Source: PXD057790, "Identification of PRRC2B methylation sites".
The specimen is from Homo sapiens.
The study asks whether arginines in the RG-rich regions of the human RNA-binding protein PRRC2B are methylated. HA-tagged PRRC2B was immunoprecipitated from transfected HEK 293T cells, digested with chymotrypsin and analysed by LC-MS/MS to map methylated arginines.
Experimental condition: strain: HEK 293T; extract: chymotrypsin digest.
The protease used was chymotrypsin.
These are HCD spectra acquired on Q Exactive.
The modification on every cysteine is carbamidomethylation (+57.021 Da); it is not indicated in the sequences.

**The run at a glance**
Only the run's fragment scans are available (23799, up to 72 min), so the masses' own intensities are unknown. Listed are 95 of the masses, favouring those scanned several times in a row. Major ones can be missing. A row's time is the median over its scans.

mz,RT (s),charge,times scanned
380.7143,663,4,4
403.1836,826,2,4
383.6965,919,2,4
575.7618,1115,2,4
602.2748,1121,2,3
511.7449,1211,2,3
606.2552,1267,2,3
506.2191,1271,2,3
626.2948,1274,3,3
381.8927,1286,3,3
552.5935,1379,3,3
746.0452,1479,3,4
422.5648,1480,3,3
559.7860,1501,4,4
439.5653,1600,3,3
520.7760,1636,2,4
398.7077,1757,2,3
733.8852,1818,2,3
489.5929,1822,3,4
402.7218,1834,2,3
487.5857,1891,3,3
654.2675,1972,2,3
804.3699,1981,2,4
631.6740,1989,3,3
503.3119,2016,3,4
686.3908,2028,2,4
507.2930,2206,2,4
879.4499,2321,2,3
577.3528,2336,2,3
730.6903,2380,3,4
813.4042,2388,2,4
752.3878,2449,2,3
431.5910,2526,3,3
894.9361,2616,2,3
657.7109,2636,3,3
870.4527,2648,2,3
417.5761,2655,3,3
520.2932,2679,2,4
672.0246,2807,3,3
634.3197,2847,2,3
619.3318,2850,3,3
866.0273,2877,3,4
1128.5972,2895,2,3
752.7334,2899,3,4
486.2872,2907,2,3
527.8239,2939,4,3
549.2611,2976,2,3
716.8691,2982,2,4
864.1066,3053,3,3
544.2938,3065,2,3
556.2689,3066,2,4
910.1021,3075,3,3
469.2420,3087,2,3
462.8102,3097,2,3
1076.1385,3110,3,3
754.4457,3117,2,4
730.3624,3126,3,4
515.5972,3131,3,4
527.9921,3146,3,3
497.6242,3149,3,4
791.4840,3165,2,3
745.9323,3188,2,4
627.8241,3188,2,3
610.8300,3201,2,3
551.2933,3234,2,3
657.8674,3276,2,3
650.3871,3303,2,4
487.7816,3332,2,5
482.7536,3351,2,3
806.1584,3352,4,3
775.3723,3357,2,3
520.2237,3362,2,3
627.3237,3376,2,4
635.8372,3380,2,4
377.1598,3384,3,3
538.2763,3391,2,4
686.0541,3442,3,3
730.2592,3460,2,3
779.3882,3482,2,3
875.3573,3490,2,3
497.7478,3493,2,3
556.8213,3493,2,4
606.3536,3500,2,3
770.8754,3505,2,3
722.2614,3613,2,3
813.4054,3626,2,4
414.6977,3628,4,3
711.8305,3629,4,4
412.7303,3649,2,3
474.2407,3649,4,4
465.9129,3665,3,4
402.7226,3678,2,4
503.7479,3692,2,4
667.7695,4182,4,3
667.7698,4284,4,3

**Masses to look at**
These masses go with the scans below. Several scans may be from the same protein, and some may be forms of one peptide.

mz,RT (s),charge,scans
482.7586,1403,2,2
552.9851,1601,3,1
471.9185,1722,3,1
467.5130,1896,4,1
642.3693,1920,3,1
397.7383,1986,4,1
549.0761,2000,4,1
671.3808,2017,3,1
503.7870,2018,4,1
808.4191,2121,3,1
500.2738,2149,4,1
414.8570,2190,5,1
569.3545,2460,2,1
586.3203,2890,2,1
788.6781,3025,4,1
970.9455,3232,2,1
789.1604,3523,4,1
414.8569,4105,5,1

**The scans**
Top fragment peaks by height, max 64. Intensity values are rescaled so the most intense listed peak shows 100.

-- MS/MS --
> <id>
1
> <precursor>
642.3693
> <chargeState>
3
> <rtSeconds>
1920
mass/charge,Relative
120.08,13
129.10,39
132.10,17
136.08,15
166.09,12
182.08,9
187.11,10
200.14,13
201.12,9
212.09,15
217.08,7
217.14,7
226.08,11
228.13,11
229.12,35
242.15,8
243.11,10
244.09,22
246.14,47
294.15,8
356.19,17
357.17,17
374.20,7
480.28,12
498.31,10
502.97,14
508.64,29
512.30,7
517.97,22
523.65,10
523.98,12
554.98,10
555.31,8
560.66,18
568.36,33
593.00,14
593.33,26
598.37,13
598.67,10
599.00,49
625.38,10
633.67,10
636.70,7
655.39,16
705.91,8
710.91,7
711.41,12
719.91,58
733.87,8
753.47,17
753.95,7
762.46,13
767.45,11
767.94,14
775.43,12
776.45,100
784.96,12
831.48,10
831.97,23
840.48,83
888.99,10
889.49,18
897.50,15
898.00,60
Explained peaks: y1 +L at 132.10 | y2 +N at 246.14 | y3 +Q at 374.20 | b6 at 568.36 | b7 +G at 625.38 | b8 +K at 753.47 | b11^2 +GGK at 498.31 | b13^2 +TV at 598.37 | b14^2 +N at 655.39 | b15^2 +E at 719.91 | b16^2 +L at 776.45 | b17^2 +Q at 840.48 | b18^2 +N at 897.50 | y2-H2O at 228.13 | y2-NH3 at 229.12 | y3-H2O at 356.19 | y3-NH3 at 357.17 | b15-H2O^2 at 710.91 | b16-H2O^2 at 767.45 | b16-NH3^2 at 767.94 | b17-H2O^2 at 831.48 | b17-NH3^2 at 831.97 | b18-NH3^2 at 888.99 | precursor-NH3^3 at 636.70 | internal TV at 201.12 | internal NE-H2O at 226.08 | internal LQ at 242.15 | internal QN at 243.11 | internal NE at 244.09 | b18-NH3^2 isotope at 889.49
What it could be:
#1 AAGRVIGKGGKTVNELQNL	99%
From: Insulin-like growth factor 2 mRNA-binding protein 1 (IGF2BP1, Q9NZI8) (or a close relative)

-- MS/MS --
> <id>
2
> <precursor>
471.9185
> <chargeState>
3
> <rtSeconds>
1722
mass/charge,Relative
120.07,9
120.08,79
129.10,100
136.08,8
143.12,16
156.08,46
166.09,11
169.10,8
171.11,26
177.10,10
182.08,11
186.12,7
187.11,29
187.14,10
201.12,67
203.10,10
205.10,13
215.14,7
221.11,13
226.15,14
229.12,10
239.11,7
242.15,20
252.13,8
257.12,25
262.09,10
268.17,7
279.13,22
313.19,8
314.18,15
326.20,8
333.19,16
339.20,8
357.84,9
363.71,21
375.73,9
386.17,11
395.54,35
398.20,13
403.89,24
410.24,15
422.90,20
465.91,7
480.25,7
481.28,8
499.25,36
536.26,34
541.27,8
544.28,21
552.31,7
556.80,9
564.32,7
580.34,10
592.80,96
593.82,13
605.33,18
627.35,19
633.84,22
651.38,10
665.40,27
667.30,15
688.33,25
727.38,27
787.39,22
Explained peaks: y1 +H at 156.08 | y2 +T at 257.12 | y3 +E at 386.17 | y4 +L at 499.25 | y5 +K at 627.35 | y5^2 at 314.18 | y6^2 +V at 363.71 | y9^2 +KEE at 556.80 | y10^2 +P at 605.33 | y10^3 at 403.89 | y11^2 +G at 633.84 | y11^3 at 422.90 | b2 +FG at 205.10 | b6 at 688.33 | b7 +V at 787.39 | y2-H2O at 239.11 | a2 at 177.10 | precursor-H2O^3 at 465.91 | F immonium at 120.08
What it could be:
#1 FGPKEEVKLETH	99%
From: Insulin-like growth factor 2 mRNA-binding protein 1 (IGF2BP1, Q9NZI8)

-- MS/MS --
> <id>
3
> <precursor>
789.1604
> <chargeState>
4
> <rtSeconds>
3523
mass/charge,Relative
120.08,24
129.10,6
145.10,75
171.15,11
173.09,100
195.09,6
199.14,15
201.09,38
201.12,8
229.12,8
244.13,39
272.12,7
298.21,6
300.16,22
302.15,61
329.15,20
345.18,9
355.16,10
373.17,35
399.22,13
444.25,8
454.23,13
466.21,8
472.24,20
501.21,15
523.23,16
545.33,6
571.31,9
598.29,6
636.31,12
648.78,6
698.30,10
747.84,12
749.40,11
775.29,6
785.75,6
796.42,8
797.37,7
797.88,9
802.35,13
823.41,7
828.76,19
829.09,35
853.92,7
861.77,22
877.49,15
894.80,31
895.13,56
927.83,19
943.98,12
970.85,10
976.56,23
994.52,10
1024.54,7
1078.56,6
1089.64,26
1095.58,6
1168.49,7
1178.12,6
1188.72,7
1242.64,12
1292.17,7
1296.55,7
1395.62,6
Explained peaks: y2 +FY at 329.15 | y3 +H at 466.21 | y4 +G at 523.23 | y5 +I at 636.31 | y6 +I at 749.40 | y7 +K at 877.49 | y8 +V at 976.56 | y9 +I at 1089.64 | y9^2 at 545.33 | y10 +V at 1188.72 | y16^2 at 943.98 | y21^2 at 1242.64 | y21^3 at 828.76 | y22^2 +V at 1292.17 | y22^3 at 861.77 | y23^3 +V at 894.80 | y24^3 +V at 927.83 | b2 +TA at 173.09 | b3 +A at 244.13 | b4 +E at 373.17 | b5 +V at 472.24 | b6 +V at 571.31 | b4-H2O at 355.16 | b5-H2O at 454.23 | a2 at 145.10 | a4 at 345.18 | a5 at 444.25 | internal VV-CO at 171.15 | internal GH at 195.09 | internal VV at 199.14 | internal AE at 201.09 | internal EV-CO at 201.12 | internal EV at 229.12 | internal AAE at 272.12 | internal VVV at 298.21 | internal AEV at 300.16 | internal AEVV at 399.22 | internal PRDQT at 598.29 | F immonium at 120.08 | y21^3 isotope at 829.09 | y23^3 isotope at 895.13
What it could be:
#1 TAAEVVVPRDQTPDENDQVIVKIIGHFY	99%
From: Insulin-like growth factor 2 mRNA-binding protein 1 (IGF2BP1, Q9NZI8)

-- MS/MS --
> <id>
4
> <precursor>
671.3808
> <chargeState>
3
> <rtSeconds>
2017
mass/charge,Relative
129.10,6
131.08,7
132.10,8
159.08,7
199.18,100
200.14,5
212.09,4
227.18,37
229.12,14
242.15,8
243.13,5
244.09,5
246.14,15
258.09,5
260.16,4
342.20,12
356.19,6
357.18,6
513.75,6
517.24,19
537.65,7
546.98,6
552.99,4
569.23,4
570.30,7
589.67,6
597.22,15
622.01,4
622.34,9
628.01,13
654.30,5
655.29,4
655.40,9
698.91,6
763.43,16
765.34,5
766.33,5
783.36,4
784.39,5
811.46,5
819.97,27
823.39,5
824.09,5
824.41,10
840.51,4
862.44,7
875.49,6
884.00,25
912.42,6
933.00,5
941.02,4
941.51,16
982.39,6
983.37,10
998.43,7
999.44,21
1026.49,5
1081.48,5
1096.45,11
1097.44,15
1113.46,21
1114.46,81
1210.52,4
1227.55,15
Relative to scan 1, the neutral mass is about 87.03 Da heavier. The peaks in common include that scan's y1 and y2. Shifted by that mass, divided by the ion's charge: scan 1's b8 to 840.51 (b9 here), b14^2 to 698.91 (b15^2 here), b15^2 to 763.43 (b16^2 here), b16^2 to 819.97 (b17^2 here), b17^2 to 884.00 (b18^2 here).
Explained peaks: y1 +L at 132.10 | y2 +N at 246.14 | b2 +SA at 159.08 | b9 at 840.51 | b15^2 at 698.91 | b16^2 +E at 763.43 | b17^2 +L at 819.97 | b18^2 +Q at 884.00 | b19^2 +N at 941.02 | y2-NH3 at 229.12 | y3-H2O at 356.19 | y3-NH3 at 357.18 | b17-NH3^2 at 811.46 | a2 at 131.08
What it could be:
#1 SAAGRVIGKGGKTVNELQNL	90%
From: Insulin-like growth factor 2 mRNA-binding protein 1 (IGF2BP1, Q9NZI8)

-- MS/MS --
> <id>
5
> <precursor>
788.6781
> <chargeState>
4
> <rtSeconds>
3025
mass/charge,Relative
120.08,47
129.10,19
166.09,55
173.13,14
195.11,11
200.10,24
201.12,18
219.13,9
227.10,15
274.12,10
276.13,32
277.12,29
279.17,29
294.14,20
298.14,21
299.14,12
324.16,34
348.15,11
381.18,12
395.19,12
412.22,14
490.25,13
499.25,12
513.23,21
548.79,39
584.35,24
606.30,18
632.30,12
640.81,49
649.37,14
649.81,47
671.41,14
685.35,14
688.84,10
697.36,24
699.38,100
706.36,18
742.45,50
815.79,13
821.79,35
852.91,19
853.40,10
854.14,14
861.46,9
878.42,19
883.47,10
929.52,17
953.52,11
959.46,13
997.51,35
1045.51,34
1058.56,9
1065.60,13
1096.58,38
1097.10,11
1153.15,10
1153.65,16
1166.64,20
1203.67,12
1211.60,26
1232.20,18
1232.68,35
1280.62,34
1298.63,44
Explained peaks: y1 +F at 166.09 | y2 +Q at 294.14 | b7 at 671.41 | b8 +A at 742.45 | b11 +PPE at 1065.60 | b12 +T at 1166.64 | b22^2 at 1153.15 | b23^2 +T at 1203.67 | b24^3 +G at 821.79 | b25^3 +P at 854.14 | y2-H2O at 276.13 | y2-NH3 at 277.12 | y3-NH3 at 348.15 | b4-H2O at 299.14 | b5-H2O at 412.22 | internal PEA at 298.14 | internal PPE at 324.16 | internal GPPE at 381.18 | internal APPE at 395.19 | F immonium at 120.08 | b22^2 isotope at 1153.65
What it could be:
#1 ASASIKIAPPETPDSKVRMVIITGPPEAQF picked at isotope +1	90%
From: Insulin-like growth factor 2 mRNA-binding protein 1 (IGF2BP1, Q9NZI8)

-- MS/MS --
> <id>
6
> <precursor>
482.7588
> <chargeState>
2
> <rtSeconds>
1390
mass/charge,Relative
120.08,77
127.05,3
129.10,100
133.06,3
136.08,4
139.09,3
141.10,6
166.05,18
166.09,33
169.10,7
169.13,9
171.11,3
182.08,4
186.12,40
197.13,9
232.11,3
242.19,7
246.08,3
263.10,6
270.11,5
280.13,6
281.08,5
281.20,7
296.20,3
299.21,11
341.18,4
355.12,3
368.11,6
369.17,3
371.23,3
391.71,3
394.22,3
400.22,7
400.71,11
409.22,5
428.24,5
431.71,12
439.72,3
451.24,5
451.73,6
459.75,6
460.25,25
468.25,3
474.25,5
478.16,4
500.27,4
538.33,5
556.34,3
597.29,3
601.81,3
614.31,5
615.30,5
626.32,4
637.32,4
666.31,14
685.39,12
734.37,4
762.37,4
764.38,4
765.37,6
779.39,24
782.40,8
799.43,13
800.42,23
Explained peaks: y1 +F at 166.09 | y2 +N at 280.13 | y5 +KEE at 666.31 | y6 +L at 779.39 | b2 +GK at 186.12 | b3 +L at 299.21 | b5 +KE at 556.34 | b6 +E at 685.39 | b7 +N at 799.43 | b7^2 at 400.22 | y2-NH3 at 263.10 | y6-NH3 at 762.37 | b2-NH3 at 169.10 | b3-H2O at 281.20 | b5-H2O at 538.33 | b7-NH3 at 782.40 | b7-NH3^2 at 391.71 | precursor-NH3^2 at 474.25 | internal KL at 242.19 | internal LKE at 371.23 | internal LKEE at 500.27 | F immonium at 120.08
What it could be:
#1 GKLKEENF	70%
#2 GKIKEENF	30%
Mass alone cannot separate the I and L versions.
From: Insulin-like growth factor 2 mRNA-binding protein 1 (IGF2BP1, Q9NZI8) (or a close relative)

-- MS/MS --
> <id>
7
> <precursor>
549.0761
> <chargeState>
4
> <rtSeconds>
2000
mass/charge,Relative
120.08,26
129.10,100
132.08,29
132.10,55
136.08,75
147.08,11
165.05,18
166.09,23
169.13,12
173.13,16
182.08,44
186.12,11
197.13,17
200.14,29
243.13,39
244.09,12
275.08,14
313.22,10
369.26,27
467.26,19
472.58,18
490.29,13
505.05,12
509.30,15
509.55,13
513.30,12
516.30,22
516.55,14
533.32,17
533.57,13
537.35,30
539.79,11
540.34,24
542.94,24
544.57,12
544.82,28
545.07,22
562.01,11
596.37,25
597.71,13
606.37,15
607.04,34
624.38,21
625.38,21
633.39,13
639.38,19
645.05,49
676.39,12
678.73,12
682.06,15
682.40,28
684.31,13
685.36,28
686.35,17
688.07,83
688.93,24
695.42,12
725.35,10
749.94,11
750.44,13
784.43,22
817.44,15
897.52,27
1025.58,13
Explained peaks: y1 +L at 132.10 | y8 at 817.44 | y15^2 at 749.94 | b3 +IRV at 369.26 | b5 +PA at 537.35 | b6 +S at 624.38 | b7 +A at 695.42 | b10^2 +AGR at 490.29 | b12^2 +VI at 596.37 | b14^2 +GK at 688.93 | b19^3 at 607.04 | b20^3 +N at 645.05 | b21^3 +E at 688.07 | y2-H2O at 243.13 | b6-H2O at 606.37 | precursor-H2O^4 at 544.57 | precursor-NH3^4 at 544.82 | precursor-NH3^4 isotope at 545.07 | y15^2 isotope at 750.44
What it could be:
#1 IRVPASAAGRVIGKGGKTVNEL	99%
From: Insulin-like growth factor 2 mRNA-binding protein 1 (IGF2BP1, Q9NZI8)

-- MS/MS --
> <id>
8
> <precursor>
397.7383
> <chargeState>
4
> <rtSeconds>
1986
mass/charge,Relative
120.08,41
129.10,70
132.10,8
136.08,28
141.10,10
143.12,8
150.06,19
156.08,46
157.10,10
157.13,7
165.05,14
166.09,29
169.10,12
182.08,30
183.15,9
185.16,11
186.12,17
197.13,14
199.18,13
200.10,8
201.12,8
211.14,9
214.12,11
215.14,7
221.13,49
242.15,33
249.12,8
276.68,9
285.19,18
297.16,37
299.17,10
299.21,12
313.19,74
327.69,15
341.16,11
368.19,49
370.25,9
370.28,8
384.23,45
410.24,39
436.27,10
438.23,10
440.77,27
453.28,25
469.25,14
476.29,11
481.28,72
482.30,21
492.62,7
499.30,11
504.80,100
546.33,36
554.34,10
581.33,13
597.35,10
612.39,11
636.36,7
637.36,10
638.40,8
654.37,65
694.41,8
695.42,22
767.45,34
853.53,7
Explained peaks: y1 +H at 156.08 | y3 +GQ at 341.16 | y4 +K at 469.25 | y5 +K at 597.35 | y5^2 at 299.17 | y6 +G at 654.37 | y6^2 at 327.69 | y7 +I at 767.45 | y7^2 at 384.23 | y8^2 +I at 440.77 | y9^2 +A at 476.29 | y10^2 +G at 504.80 | y11^2 +V at 554.34 | b2 +IP at 211.14 | b4 +AQ at 410.24 | b5 +A at 481.28 | a2 at 183.15 | a5 at 453.28 | internal GAI at 242.15 | internal PAQ at 297.16 | internal IGK at 299.21 | internal PAQA at 368.19
What it could be:
#1 IPAQAVGAIIGKKGQH	99%
From: Insulin-like growth factor 2 mRNA-binding protein 1 (IGF2BP1, Q9NZI8)

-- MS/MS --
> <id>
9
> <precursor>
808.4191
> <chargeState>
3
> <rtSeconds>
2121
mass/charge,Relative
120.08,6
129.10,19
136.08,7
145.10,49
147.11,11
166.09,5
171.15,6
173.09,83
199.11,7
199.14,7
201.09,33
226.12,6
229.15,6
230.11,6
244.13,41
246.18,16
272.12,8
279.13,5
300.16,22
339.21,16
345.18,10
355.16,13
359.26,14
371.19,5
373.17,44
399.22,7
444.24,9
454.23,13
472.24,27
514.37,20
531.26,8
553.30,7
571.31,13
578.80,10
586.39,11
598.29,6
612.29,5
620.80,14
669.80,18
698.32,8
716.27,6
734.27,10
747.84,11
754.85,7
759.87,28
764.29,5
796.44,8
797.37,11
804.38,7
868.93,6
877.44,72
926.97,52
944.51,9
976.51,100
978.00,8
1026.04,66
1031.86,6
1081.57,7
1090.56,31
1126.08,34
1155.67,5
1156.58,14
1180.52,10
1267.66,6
Against scan 3, this peptide measures about 730.38 Da lighter. Shared peaks include that scan's b2, b3, b4, b5 and b6. Shifted by that mass, divided by the ion's charge: that scan's y7 to 147.11 (y1 here), y8 to 246.18 (y2 here), y9 to 359.26 (y3 here), y16^2 to 578.80 (y10^2 here), y21^2 to 877.44 (y15^2 here).
Explained peaks: y1 +K at 147.11 | y2 +V at 246.18 | y3 +I at 359.26 | y5 +QV at 586.39 | y8 +END at 944.51 | y10 +PD at 1156.58 | y10^2 at 578.80 | y15^2 at 877.44 | y16^2 +V at 926.97 | y17^2 +V at 976.51 | y18^2 +V at 1026.04 | y19^2 +E at 1090.56 | y20^2 +A at 1126.08 | b2 +TA at 173.09 | b3 +A at 244.13 | b4 +E at 373.17 | b5 +V at 472.24 | b6 +V at 571.31 | b12 at 1267.66 | y1-H2O at 129.10 | y2-NH3 at 229.15 | y11-NH3^2 at 620.80 | y15-NH3^2 at 868.93 | y19-H2O^2 at 1081.57 | b3-H2O at 226.12 | b4-H2O at 355.16 | b5-H2O at 454.23 | b6-H2O at 553.30 | a2 at 145.10 | a4 at 345.18 | a5 at 444.24 | internal VV-CO at 171.15 | internal TP at 199.11 | internal VV at 199.14 | internal AE at 201.09 | internal QT at 230.11 | internal AAE at 272.12 | internal AEV at 300.16 | internal AAEV at 371.19 | internal AEVV at 399.22 | internal PRDQT at 598.29
What it could be:
#1 TAAEVVVPRDQTPDENDQVIVK	99%
From: Insulin-like growth factor 2 mRNA-binding protein 1 (IGF2BP1, Q9NZI8)

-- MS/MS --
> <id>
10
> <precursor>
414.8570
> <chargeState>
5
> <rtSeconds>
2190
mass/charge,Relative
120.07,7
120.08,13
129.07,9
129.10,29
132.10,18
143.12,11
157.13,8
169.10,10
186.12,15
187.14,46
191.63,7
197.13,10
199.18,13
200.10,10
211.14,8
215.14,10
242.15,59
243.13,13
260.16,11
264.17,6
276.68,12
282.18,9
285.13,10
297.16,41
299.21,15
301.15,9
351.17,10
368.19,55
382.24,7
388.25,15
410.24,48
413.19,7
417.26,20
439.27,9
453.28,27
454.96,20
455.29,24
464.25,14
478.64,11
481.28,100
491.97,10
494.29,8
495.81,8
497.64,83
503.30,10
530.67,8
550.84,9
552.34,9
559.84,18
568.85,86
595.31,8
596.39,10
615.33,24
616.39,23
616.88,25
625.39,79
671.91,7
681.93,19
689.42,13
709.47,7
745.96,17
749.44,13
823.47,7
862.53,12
Compared with scan 8, this peptide measures about 482.32 Da heavier. Recurring here: scan 8's b2, b4 and b5. Shifted by that mass, divided by the ion's charge: scan 8's y6^2 to 568.85 (y10^2 here), y7^2 to 625.39 (y11^2 here), y8^2 to 681.93 (y12^2 here), y10^2 to 745.96 (y14^2 here).
Explained peaks: y1 +L at 132.10 | y2 +Q at 260.16 | y3 +K at 388.25 | y10^2 at 568.85 | y11^2 +I at 625.39 | y11^3 at 417.26 | y12^2 +I at 681.93 | y12^3 at 454.96 | y13^3 +A at 478.64 | y14^2 +G at 745.96 | y14^3 at 497.64 | y15^3 +V at 530.67 | b2 +IP at 211.14 | b3 +A at 282.18 | b4 +Q at 410.24 | b5 +A at 481.28 | y2-H2O at 242.15 | y2-NH3 at 243.13 | y11-NH3^2 at 616.88 | b3-H2O at 264.17 | b5-NH3 at 464.25 | a4 at 382.24 | a5 at 453.28 | internal GA at 129.07 | internal PA at 169.10 | internal GK at 186.12 | internal AQ at 200.10 | internal PAQ at 297.16 | internal IGK at 299.21 | internal PAQA at 368.19 | y12^3 isotope at 455.29
What it could be:
#1 IPAQAVGAIIGKKGQHIKQL	99%
From: Insulin-like growth factor 2 mRNA-binding protein 1 (IGF2BP1, Q9NZI8)

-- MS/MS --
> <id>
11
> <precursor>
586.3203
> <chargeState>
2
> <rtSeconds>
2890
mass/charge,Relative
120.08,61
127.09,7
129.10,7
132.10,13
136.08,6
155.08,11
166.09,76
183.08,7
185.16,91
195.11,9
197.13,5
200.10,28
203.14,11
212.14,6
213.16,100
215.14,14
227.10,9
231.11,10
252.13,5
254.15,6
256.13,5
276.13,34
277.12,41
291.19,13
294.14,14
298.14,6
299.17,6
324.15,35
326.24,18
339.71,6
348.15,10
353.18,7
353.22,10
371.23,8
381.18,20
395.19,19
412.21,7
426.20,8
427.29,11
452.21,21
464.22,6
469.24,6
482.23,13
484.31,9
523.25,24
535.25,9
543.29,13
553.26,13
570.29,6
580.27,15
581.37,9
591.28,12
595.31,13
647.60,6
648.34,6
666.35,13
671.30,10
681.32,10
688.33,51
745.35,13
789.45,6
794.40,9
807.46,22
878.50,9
Explained peaks: y1 +F at 166.09 | y2 +Q at 294.14 | y5 +PEA at 591.28 | y6 +P at 688.33 | y7 +G at 745.35 | b2 +VI at 213.16 | b3 +I at 326.24 | b4 +T at 427.29 | b5 +G at 484.31 | b6 +P at 581.37 | b8 +PE at 807.46 | b9 +A at 878.50 | y2-H2O at 276.13 | y2-NH3 at 277.12 | y3-NH3 at 348.15 | y6-NH3 at 671.30 | b8-H2O at 789.45 | a2 at 185.16 | internal GP-CO at 127.09 | internal GP at 155.08 | internal PP at 195.11 | internal IT-H2O at 197.13 | internal AQ at 200.10 | internal IT at 215.14 | internal PE at 227.10 | internal GPP at 252.13 | internal TGP at 256.13 | internal PEA at 298.14 | internal PPE at 324.15 | internal TGPP at 353.18 | internal GPPE at 381.18 | internal PPEA at 395.19 | internal PEAQ at 426.20 | internal PPEAQ at 523.25 | F immonium at 120.08
What it could be:
#1 VIITGPPEAQF	99%
From: Insulin-like growth factor 2 mRNA-binding protein 1 (IGF2BP1, Q9NZI8) (or a close relative)

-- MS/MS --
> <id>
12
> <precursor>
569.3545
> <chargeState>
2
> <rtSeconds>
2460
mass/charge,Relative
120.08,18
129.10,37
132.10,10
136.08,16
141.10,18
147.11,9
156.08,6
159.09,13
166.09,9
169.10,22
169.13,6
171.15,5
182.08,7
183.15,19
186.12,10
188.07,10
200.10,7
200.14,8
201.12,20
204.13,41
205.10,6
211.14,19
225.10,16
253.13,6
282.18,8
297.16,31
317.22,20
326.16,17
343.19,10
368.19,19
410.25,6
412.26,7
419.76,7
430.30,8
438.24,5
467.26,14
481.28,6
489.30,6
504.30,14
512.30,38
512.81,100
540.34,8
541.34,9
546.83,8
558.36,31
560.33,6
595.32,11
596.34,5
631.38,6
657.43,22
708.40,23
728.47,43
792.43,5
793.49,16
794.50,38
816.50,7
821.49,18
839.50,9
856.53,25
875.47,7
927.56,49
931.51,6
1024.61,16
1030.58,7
Compared with scan 8, this peptide measures about 450.23 Da lighter. Shared peaks include scan 8's b2 and b5. Shifted by that mass: scan 8's y5 to 147.11 (y1 here), y6 to 204.13 (y2 here), y7 to 317.22 (y3 here).
Explained peaks: y1 +K at 147.11 | y2 +G at 204.13 | y3 +I at 317.22 | y4 +I at 430.30 | y6 +GA at 558.36 | y7 +V at 657.43 | y8 +A at 728.47 | y9 +Q at 856.53 | y10 +A at 927.56 | y11 +P at 1024.61 | y11^2 at 512.81 | b2 +IP at 211.14 | b3 +A at 282.18 | b5 +QA at 481.28 | b8 +VGA at 708.40 | b9 +I at 821.49 | y1-H2O at 129.10 | y2-H2O at 186.12 | y9-NH3 at 839.50 | y11-NH3^2 at 504.30 | a2 at 183.15 | a9 at 793.49 | internal PA-CO at 141.10 | internal PA at 169.10 | internal AQ at 200.10 | internal PAQ at 297.16 | internal PAQA at 368.19 | internal PAQAV at 467.26
What it could be:
#1 IPAQAVGAIIGK	99%
From: Insulin-like growth factor 2 mRNA-binding protein 1 (IGF2BP1, Q9NZI8)

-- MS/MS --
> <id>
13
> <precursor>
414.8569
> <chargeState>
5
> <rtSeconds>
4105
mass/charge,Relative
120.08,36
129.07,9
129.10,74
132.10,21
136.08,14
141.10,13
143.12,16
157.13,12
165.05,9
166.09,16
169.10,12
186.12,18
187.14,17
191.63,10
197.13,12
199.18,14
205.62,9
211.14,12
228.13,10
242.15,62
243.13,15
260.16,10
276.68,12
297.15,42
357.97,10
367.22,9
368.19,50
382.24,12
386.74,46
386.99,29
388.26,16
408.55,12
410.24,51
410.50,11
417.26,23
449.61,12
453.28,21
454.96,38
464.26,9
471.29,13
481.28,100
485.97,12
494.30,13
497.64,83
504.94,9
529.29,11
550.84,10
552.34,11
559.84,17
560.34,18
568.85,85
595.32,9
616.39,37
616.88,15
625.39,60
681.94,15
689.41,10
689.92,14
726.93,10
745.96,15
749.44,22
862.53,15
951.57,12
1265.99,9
The same precursor as scan 10, but 32 min later. Recurring here: scan 10's y3, y10^2, y11^2, y11^3, y12^2, y12^3, y14^2 and y14^3.
Explained peaks: y1 +L at 132.10 | y2 +Q at 260.16 | y3 +K at 388.26 | y8 at 951.57 | y10^2 +GK at 568.85 | y11^2 +I at 625.39 | y11^3 at 417.26 | y12^2 +I at 681.94 | y12^3 at 454.96 | y14^2 +GA at 745.96 | y14^3 at 497.64 | b2 +IP at 211.14 | b4 +AQ at 410.24 | b5 +A at 481.28 | y2-H2O at 242.15 | y2-NH3 at 243.13 | y10-NH3^2 at 560.34 | y11-NH3^2 at 616.88 | a4 at 382.24 | a5 at 453.28 | internal GA at 129.07 | internal PA-CO at 141.10 | internal PA at 169.10 | internal GK at 186.12 | internal AVG at 228.13 | internal PAQ at 297.15 | internal PAQA at 368.19
What it could be:
#1 IPAQAVGAIIGKKGQHIKQL	99%
From: Insulin-like growth factor 2 mRNA-binding protein 1 (IGF2BP1, Q9NZI8)

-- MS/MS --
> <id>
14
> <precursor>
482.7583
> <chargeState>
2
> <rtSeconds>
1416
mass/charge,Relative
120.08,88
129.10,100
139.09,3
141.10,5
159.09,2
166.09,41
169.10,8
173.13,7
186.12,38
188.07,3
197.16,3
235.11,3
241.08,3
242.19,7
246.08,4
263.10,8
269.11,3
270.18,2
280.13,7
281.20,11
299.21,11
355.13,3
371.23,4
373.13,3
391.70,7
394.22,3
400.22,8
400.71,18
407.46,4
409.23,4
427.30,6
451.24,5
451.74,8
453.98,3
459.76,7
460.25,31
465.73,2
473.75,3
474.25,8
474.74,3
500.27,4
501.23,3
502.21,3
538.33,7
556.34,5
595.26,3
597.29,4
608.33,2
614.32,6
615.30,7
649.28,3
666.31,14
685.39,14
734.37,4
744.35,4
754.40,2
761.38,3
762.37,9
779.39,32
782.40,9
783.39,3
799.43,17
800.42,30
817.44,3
Explained peaks: y1 +F at 166.09 | y2 +N at 280.13 | y5 +KEE at 666.31 | y6 +L at 779.39 | b2 +GK at 186.12 | b3 +L at 299.21 | b4 +K at 427.30 | b5 +E at 556.34 | b6 +E at 685.39 | b7 +N at 799.43 | b7^2 at 400.22 | y2-NH3 at 263.10 | y5-NH3 at 649.28 | y6-H2O at 761.38 | y6-NH3 at 762.37 | b2-NH3 at 169.10 | b3-H2O at 281.20 | b5-H2O at 538.33 | b7-NH3 at 782.40 | b7-NH3^2 at 391.70 | precursor-H2O^2 at 473.75 | precursor-NH3^2 at 474.25 | internal KL at 242.19 | internal EEN-H2O at 355.13 | internal LKE at 371.23 | internal EEN at 373.13 | internal LKEE at 500.27 | internal KEEN at 501.23 | F immonium at 120.08
What it could be:
#1 GKLKEENF	70%
#2 GKIKEENF	30%
Mass alone cannot separate the I and L versions.
From: Insulin-like growth factor 2 mRNA-binding protein 1 (IGF2BP1, Q9NZI8) (or a close relative)

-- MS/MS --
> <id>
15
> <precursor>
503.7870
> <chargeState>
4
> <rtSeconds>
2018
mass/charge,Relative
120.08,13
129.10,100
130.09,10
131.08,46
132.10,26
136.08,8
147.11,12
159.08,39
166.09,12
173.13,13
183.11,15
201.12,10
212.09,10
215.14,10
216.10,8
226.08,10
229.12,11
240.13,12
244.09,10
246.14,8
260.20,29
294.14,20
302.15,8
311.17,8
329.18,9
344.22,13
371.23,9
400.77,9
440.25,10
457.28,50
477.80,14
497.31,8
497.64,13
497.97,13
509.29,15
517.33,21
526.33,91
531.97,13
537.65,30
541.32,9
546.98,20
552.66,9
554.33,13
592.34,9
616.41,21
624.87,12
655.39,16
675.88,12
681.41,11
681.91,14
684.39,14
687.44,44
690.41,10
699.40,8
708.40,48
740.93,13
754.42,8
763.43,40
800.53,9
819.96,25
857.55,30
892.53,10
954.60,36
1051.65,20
The same neutral mass as scan 4, in a different charge state and at about the same time. Shared peaks include scan 4's b2, b16^2, b17^2, y1 and y2.
Explained peaks: y1 +L at 132.10 | y2 +N at 246.14 | b2 +SA at 159.08 | b7 at 655.39 | b13^2 at 592.34 | b16^2 +VNE at 763.43 | b16^3 at 509.29 | b17^2 +L at 819.96 | b17^3 at 546.98 | y2-NH3 at 229.12 | b16-H2O^2 at 754.42 | a2 at 131.08
What it could be:
#1 SAAGRVIGKGGKTVNELQNL	90%
From: Insulin-like growth factor 2 mRNA-binding protein 1 (IGF2BP1, Q9NZI8)

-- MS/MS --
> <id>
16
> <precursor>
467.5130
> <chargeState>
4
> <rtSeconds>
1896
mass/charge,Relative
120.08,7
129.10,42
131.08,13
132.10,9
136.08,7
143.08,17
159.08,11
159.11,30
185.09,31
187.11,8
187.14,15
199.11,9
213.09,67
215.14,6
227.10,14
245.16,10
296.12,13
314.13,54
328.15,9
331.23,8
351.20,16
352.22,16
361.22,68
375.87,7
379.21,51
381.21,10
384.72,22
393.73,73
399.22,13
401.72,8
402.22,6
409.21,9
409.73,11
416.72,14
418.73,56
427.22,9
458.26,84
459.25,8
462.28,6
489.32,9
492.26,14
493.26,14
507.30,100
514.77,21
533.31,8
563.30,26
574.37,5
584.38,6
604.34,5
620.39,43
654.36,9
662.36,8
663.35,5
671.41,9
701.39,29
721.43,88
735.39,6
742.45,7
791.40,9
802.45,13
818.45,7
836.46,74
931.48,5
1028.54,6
Explained peaks: y4 at 489.32 | y4^2 at 245.16 | y5 +D at 604.34 | y6 +P at 701.39 | y6^2 at 351.20 | y7 +T at 802.45 | y7^2 at 401.72 | y8 +E at 931.48 | y9 +P at 1028.54 | y9^2 at 514.77 | y10^2 +P at 563.30 | y10^3 at 375.87 | b2 +AS at 159.08 | b7 at 671.41 | b8 +A at 742.45 | a2 at 131.08
What it could be:
#1 ASASIKIAPPETPDSKVR	90%
From: Insulin-like growth factor 2 mRNA-binding protein 1 (IGF2BP1, Q9NZI8)

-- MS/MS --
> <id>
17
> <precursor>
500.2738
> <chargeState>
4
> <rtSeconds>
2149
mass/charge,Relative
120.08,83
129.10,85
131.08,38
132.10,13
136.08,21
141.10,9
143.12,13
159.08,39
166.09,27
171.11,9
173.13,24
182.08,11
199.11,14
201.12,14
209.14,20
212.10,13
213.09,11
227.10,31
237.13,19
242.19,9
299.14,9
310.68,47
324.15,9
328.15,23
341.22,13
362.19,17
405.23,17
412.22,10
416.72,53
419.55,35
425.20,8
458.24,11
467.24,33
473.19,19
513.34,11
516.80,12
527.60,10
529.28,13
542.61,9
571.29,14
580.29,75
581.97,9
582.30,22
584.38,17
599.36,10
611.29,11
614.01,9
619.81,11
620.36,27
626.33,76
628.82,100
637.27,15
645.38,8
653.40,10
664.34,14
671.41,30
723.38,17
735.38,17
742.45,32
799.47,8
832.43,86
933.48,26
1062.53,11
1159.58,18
Against scan 16, the neutral mass is about 131.04 Da heavier. Recurring here: scan 16's b2, b7 and b8. Moved by the same mass, divided by the ion's charge: scan 16's y4 to 620.36 (y5 here), y4^2 to 310.68 (y5^2 here), y5 to 735.38 (y6 here), y6 to 832.43 (y7 here), y6^2 to 416.72 (y7^2 here).
Explained peaks: y3 +VRM at 405.23 | y5 +SK at 620.36 | y5^2 at 310.68 | y6 +D at 735.38 | y7 +P at 832.43 | y7^2 at 416.72 | y8 +T at 933.48 | y8^2 at 467.24 | y9 +E at 1062.53 | y10 +P at 1159.58 | y10^2 at 580.29 | y11^2 +P at 628.82 | y11^3 at 419.55 | y12^2 +A at 664.34 | y17^3 at 614.01 | b2 +AS at 159.08 | b7 at 671.41 | b8 +A at 742.45 | y8-H2O^2 at 458.24 | y10-H2O^2 at 571.29 | y11-H2O^2 at 619.81 | b3-H2O at 212.10 | b4-H2O at 299.14 | b5-H2O at 412.22 | b7-H2O at 653.40 | a2 at 131.08 | internal TP-CO at 171.11 | internal SI-CO at 173.13 | internal TP at 199.11 | internal SI at 201.12 | internal PD at 213.09 | internal PE at 227.10 | internal IK at 242.19 | internal PPE at 324.15 | internal PET at 328.15 | internal PPET at 425.20
What it could be:
#1 ASASIKIAPPETPDSKVRM	99%
From: Insulin-like growth factor 2 mRNA-binding protein 1 (IGF2BP1, Q9NZI8)

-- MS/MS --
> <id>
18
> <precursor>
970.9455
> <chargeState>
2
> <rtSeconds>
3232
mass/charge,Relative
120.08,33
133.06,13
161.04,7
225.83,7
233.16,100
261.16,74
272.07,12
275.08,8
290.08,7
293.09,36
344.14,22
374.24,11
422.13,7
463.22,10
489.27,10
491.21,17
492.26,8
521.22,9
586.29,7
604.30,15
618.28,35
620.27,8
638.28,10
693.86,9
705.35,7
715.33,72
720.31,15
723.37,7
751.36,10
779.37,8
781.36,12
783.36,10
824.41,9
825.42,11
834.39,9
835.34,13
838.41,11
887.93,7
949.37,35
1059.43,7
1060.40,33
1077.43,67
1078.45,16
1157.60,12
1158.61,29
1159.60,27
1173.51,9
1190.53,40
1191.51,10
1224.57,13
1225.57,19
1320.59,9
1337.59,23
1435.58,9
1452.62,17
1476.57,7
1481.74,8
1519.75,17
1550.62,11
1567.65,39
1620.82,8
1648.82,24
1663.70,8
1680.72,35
Explained peaks: no assignments
What it could be: unknown

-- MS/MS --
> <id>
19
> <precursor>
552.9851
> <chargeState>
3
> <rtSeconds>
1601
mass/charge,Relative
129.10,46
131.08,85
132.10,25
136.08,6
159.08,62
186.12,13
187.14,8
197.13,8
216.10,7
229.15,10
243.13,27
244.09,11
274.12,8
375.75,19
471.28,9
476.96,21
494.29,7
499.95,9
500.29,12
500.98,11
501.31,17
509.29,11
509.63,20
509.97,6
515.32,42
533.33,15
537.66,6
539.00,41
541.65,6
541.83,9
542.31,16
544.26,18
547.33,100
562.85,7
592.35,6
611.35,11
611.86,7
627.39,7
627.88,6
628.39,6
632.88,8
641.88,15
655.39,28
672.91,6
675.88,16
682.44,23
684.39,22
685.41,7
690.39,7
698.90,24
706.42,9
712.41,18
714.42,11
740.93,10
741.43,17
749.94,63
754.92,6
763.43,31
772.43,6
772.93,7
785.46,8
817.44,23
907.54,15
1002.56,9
Relative to scan 15, this peptide measures about 355.19 Da lighter. Shared peaks include scan 15's b2, b7, b13^2, b16^2 and y1.
Explained peaks: y1 +L at 132.10 | y8 at 817.44 | y10 +GK at 1002.56 | y14^2 at 714.42 | y15^2 +A at 749.94 | y15^3 at 500.29 | y16^2 +A at 785.46 | b2 +SA at 159.08 | b6 at 542.31 | b7 +I at 655.39 | b8 +G at 712.41 | b12^2 at 541.83 | b13^2 +T at 592.35 | b14^2 +V at 641.88 | b15^2 +N at 698.90 | b16^2 +E at 763.43 | y2-H2O at 243.13 | y15-H2O^2 at 740.93 | y15-NH3^2 at 741.43 | b14-H2O^2 at 632.88 | b15-NH3^2 at 690.39 | b16-NH3^2 at 754.92 | a2 at 131.08 | a7 at 627.39 | internal GK at 186.12 | internal NE-CO at 216.10 | internal NE at 244.09
What it could be:
#1 SAAGRVIGKGGKTVNEL	99%
From: Insulin-like growth factor 2 mRNA-binding protein 1 (IGF2BP1, Q9NZI8)

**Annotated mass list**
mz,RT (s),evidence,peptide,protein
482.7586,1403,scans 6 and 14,GKLKEENF (I or L uncertain),IGF2BP1 (or a close relative)
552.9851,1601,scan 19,SAAGRVIGKGGKTVNEL,IGF2BP1
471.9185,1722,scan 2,FGPKEEVKLETH,IGF2BP1
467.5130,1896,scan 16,ASASIKIAPPETPDSKVR,IGF2BP1
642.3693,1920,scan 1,AAGRVIGKGGKTVNELQNL,IGF2BP1 (or a close relative)
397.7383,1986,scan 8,IPAQAVGAIIGKKGQH,IGF2BP1
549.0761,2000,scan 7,IRVPASAAGRVIGKGGKTVNEL,IGF2BP1
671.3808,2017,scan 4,SAAGRVIGKGGKTVNELQNL,IGF2BP1
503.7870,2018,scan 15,SAAGRVIGKGGKTVNELQNL,IGF2BP1
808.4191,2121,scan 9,TAAEVVVPRDQTPDENDQVIVK,IGF2BP1
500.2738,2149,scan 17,ASASIKIAPPETPDSKVRM,IGF2BP1
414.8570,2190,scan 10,IPAQAVGAIIGKKGQHIKQL,IGF2BP1
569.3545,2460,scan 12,IPAQAVGAIIGK,IGF2BP1
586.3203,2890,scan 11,VIITGPPEAQF,IGF2BP1 (or a close relative)
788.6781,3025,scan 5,ASASIKIAPPETPDSKVRMVIITGPPEAQF picked at isotope +1,IGF2BP1
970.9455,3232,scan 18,unknown,-
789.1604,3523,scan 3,TAAEVVVPRDQTPDENDQVIVKIIGHFY,IGF2BP1
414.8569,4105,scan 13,IPAQAVGAIIGKKGQHIKQL,IGF2BP1

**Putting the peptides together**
- Scans 1, 2, 3, 4, 5, 6, 7, 8, 9, 10, 11, 12, 13, 14, 15, 16, 17 and 19: 15 peptides of Insulin-like growth factor 2 mRNA-binding protein 1 (IGF2BP1, Q9NZI8). These scans cover residues 412-431, 435-464 and 472-544 of its 577 residues. 3 of the peptides could also come from a close relative.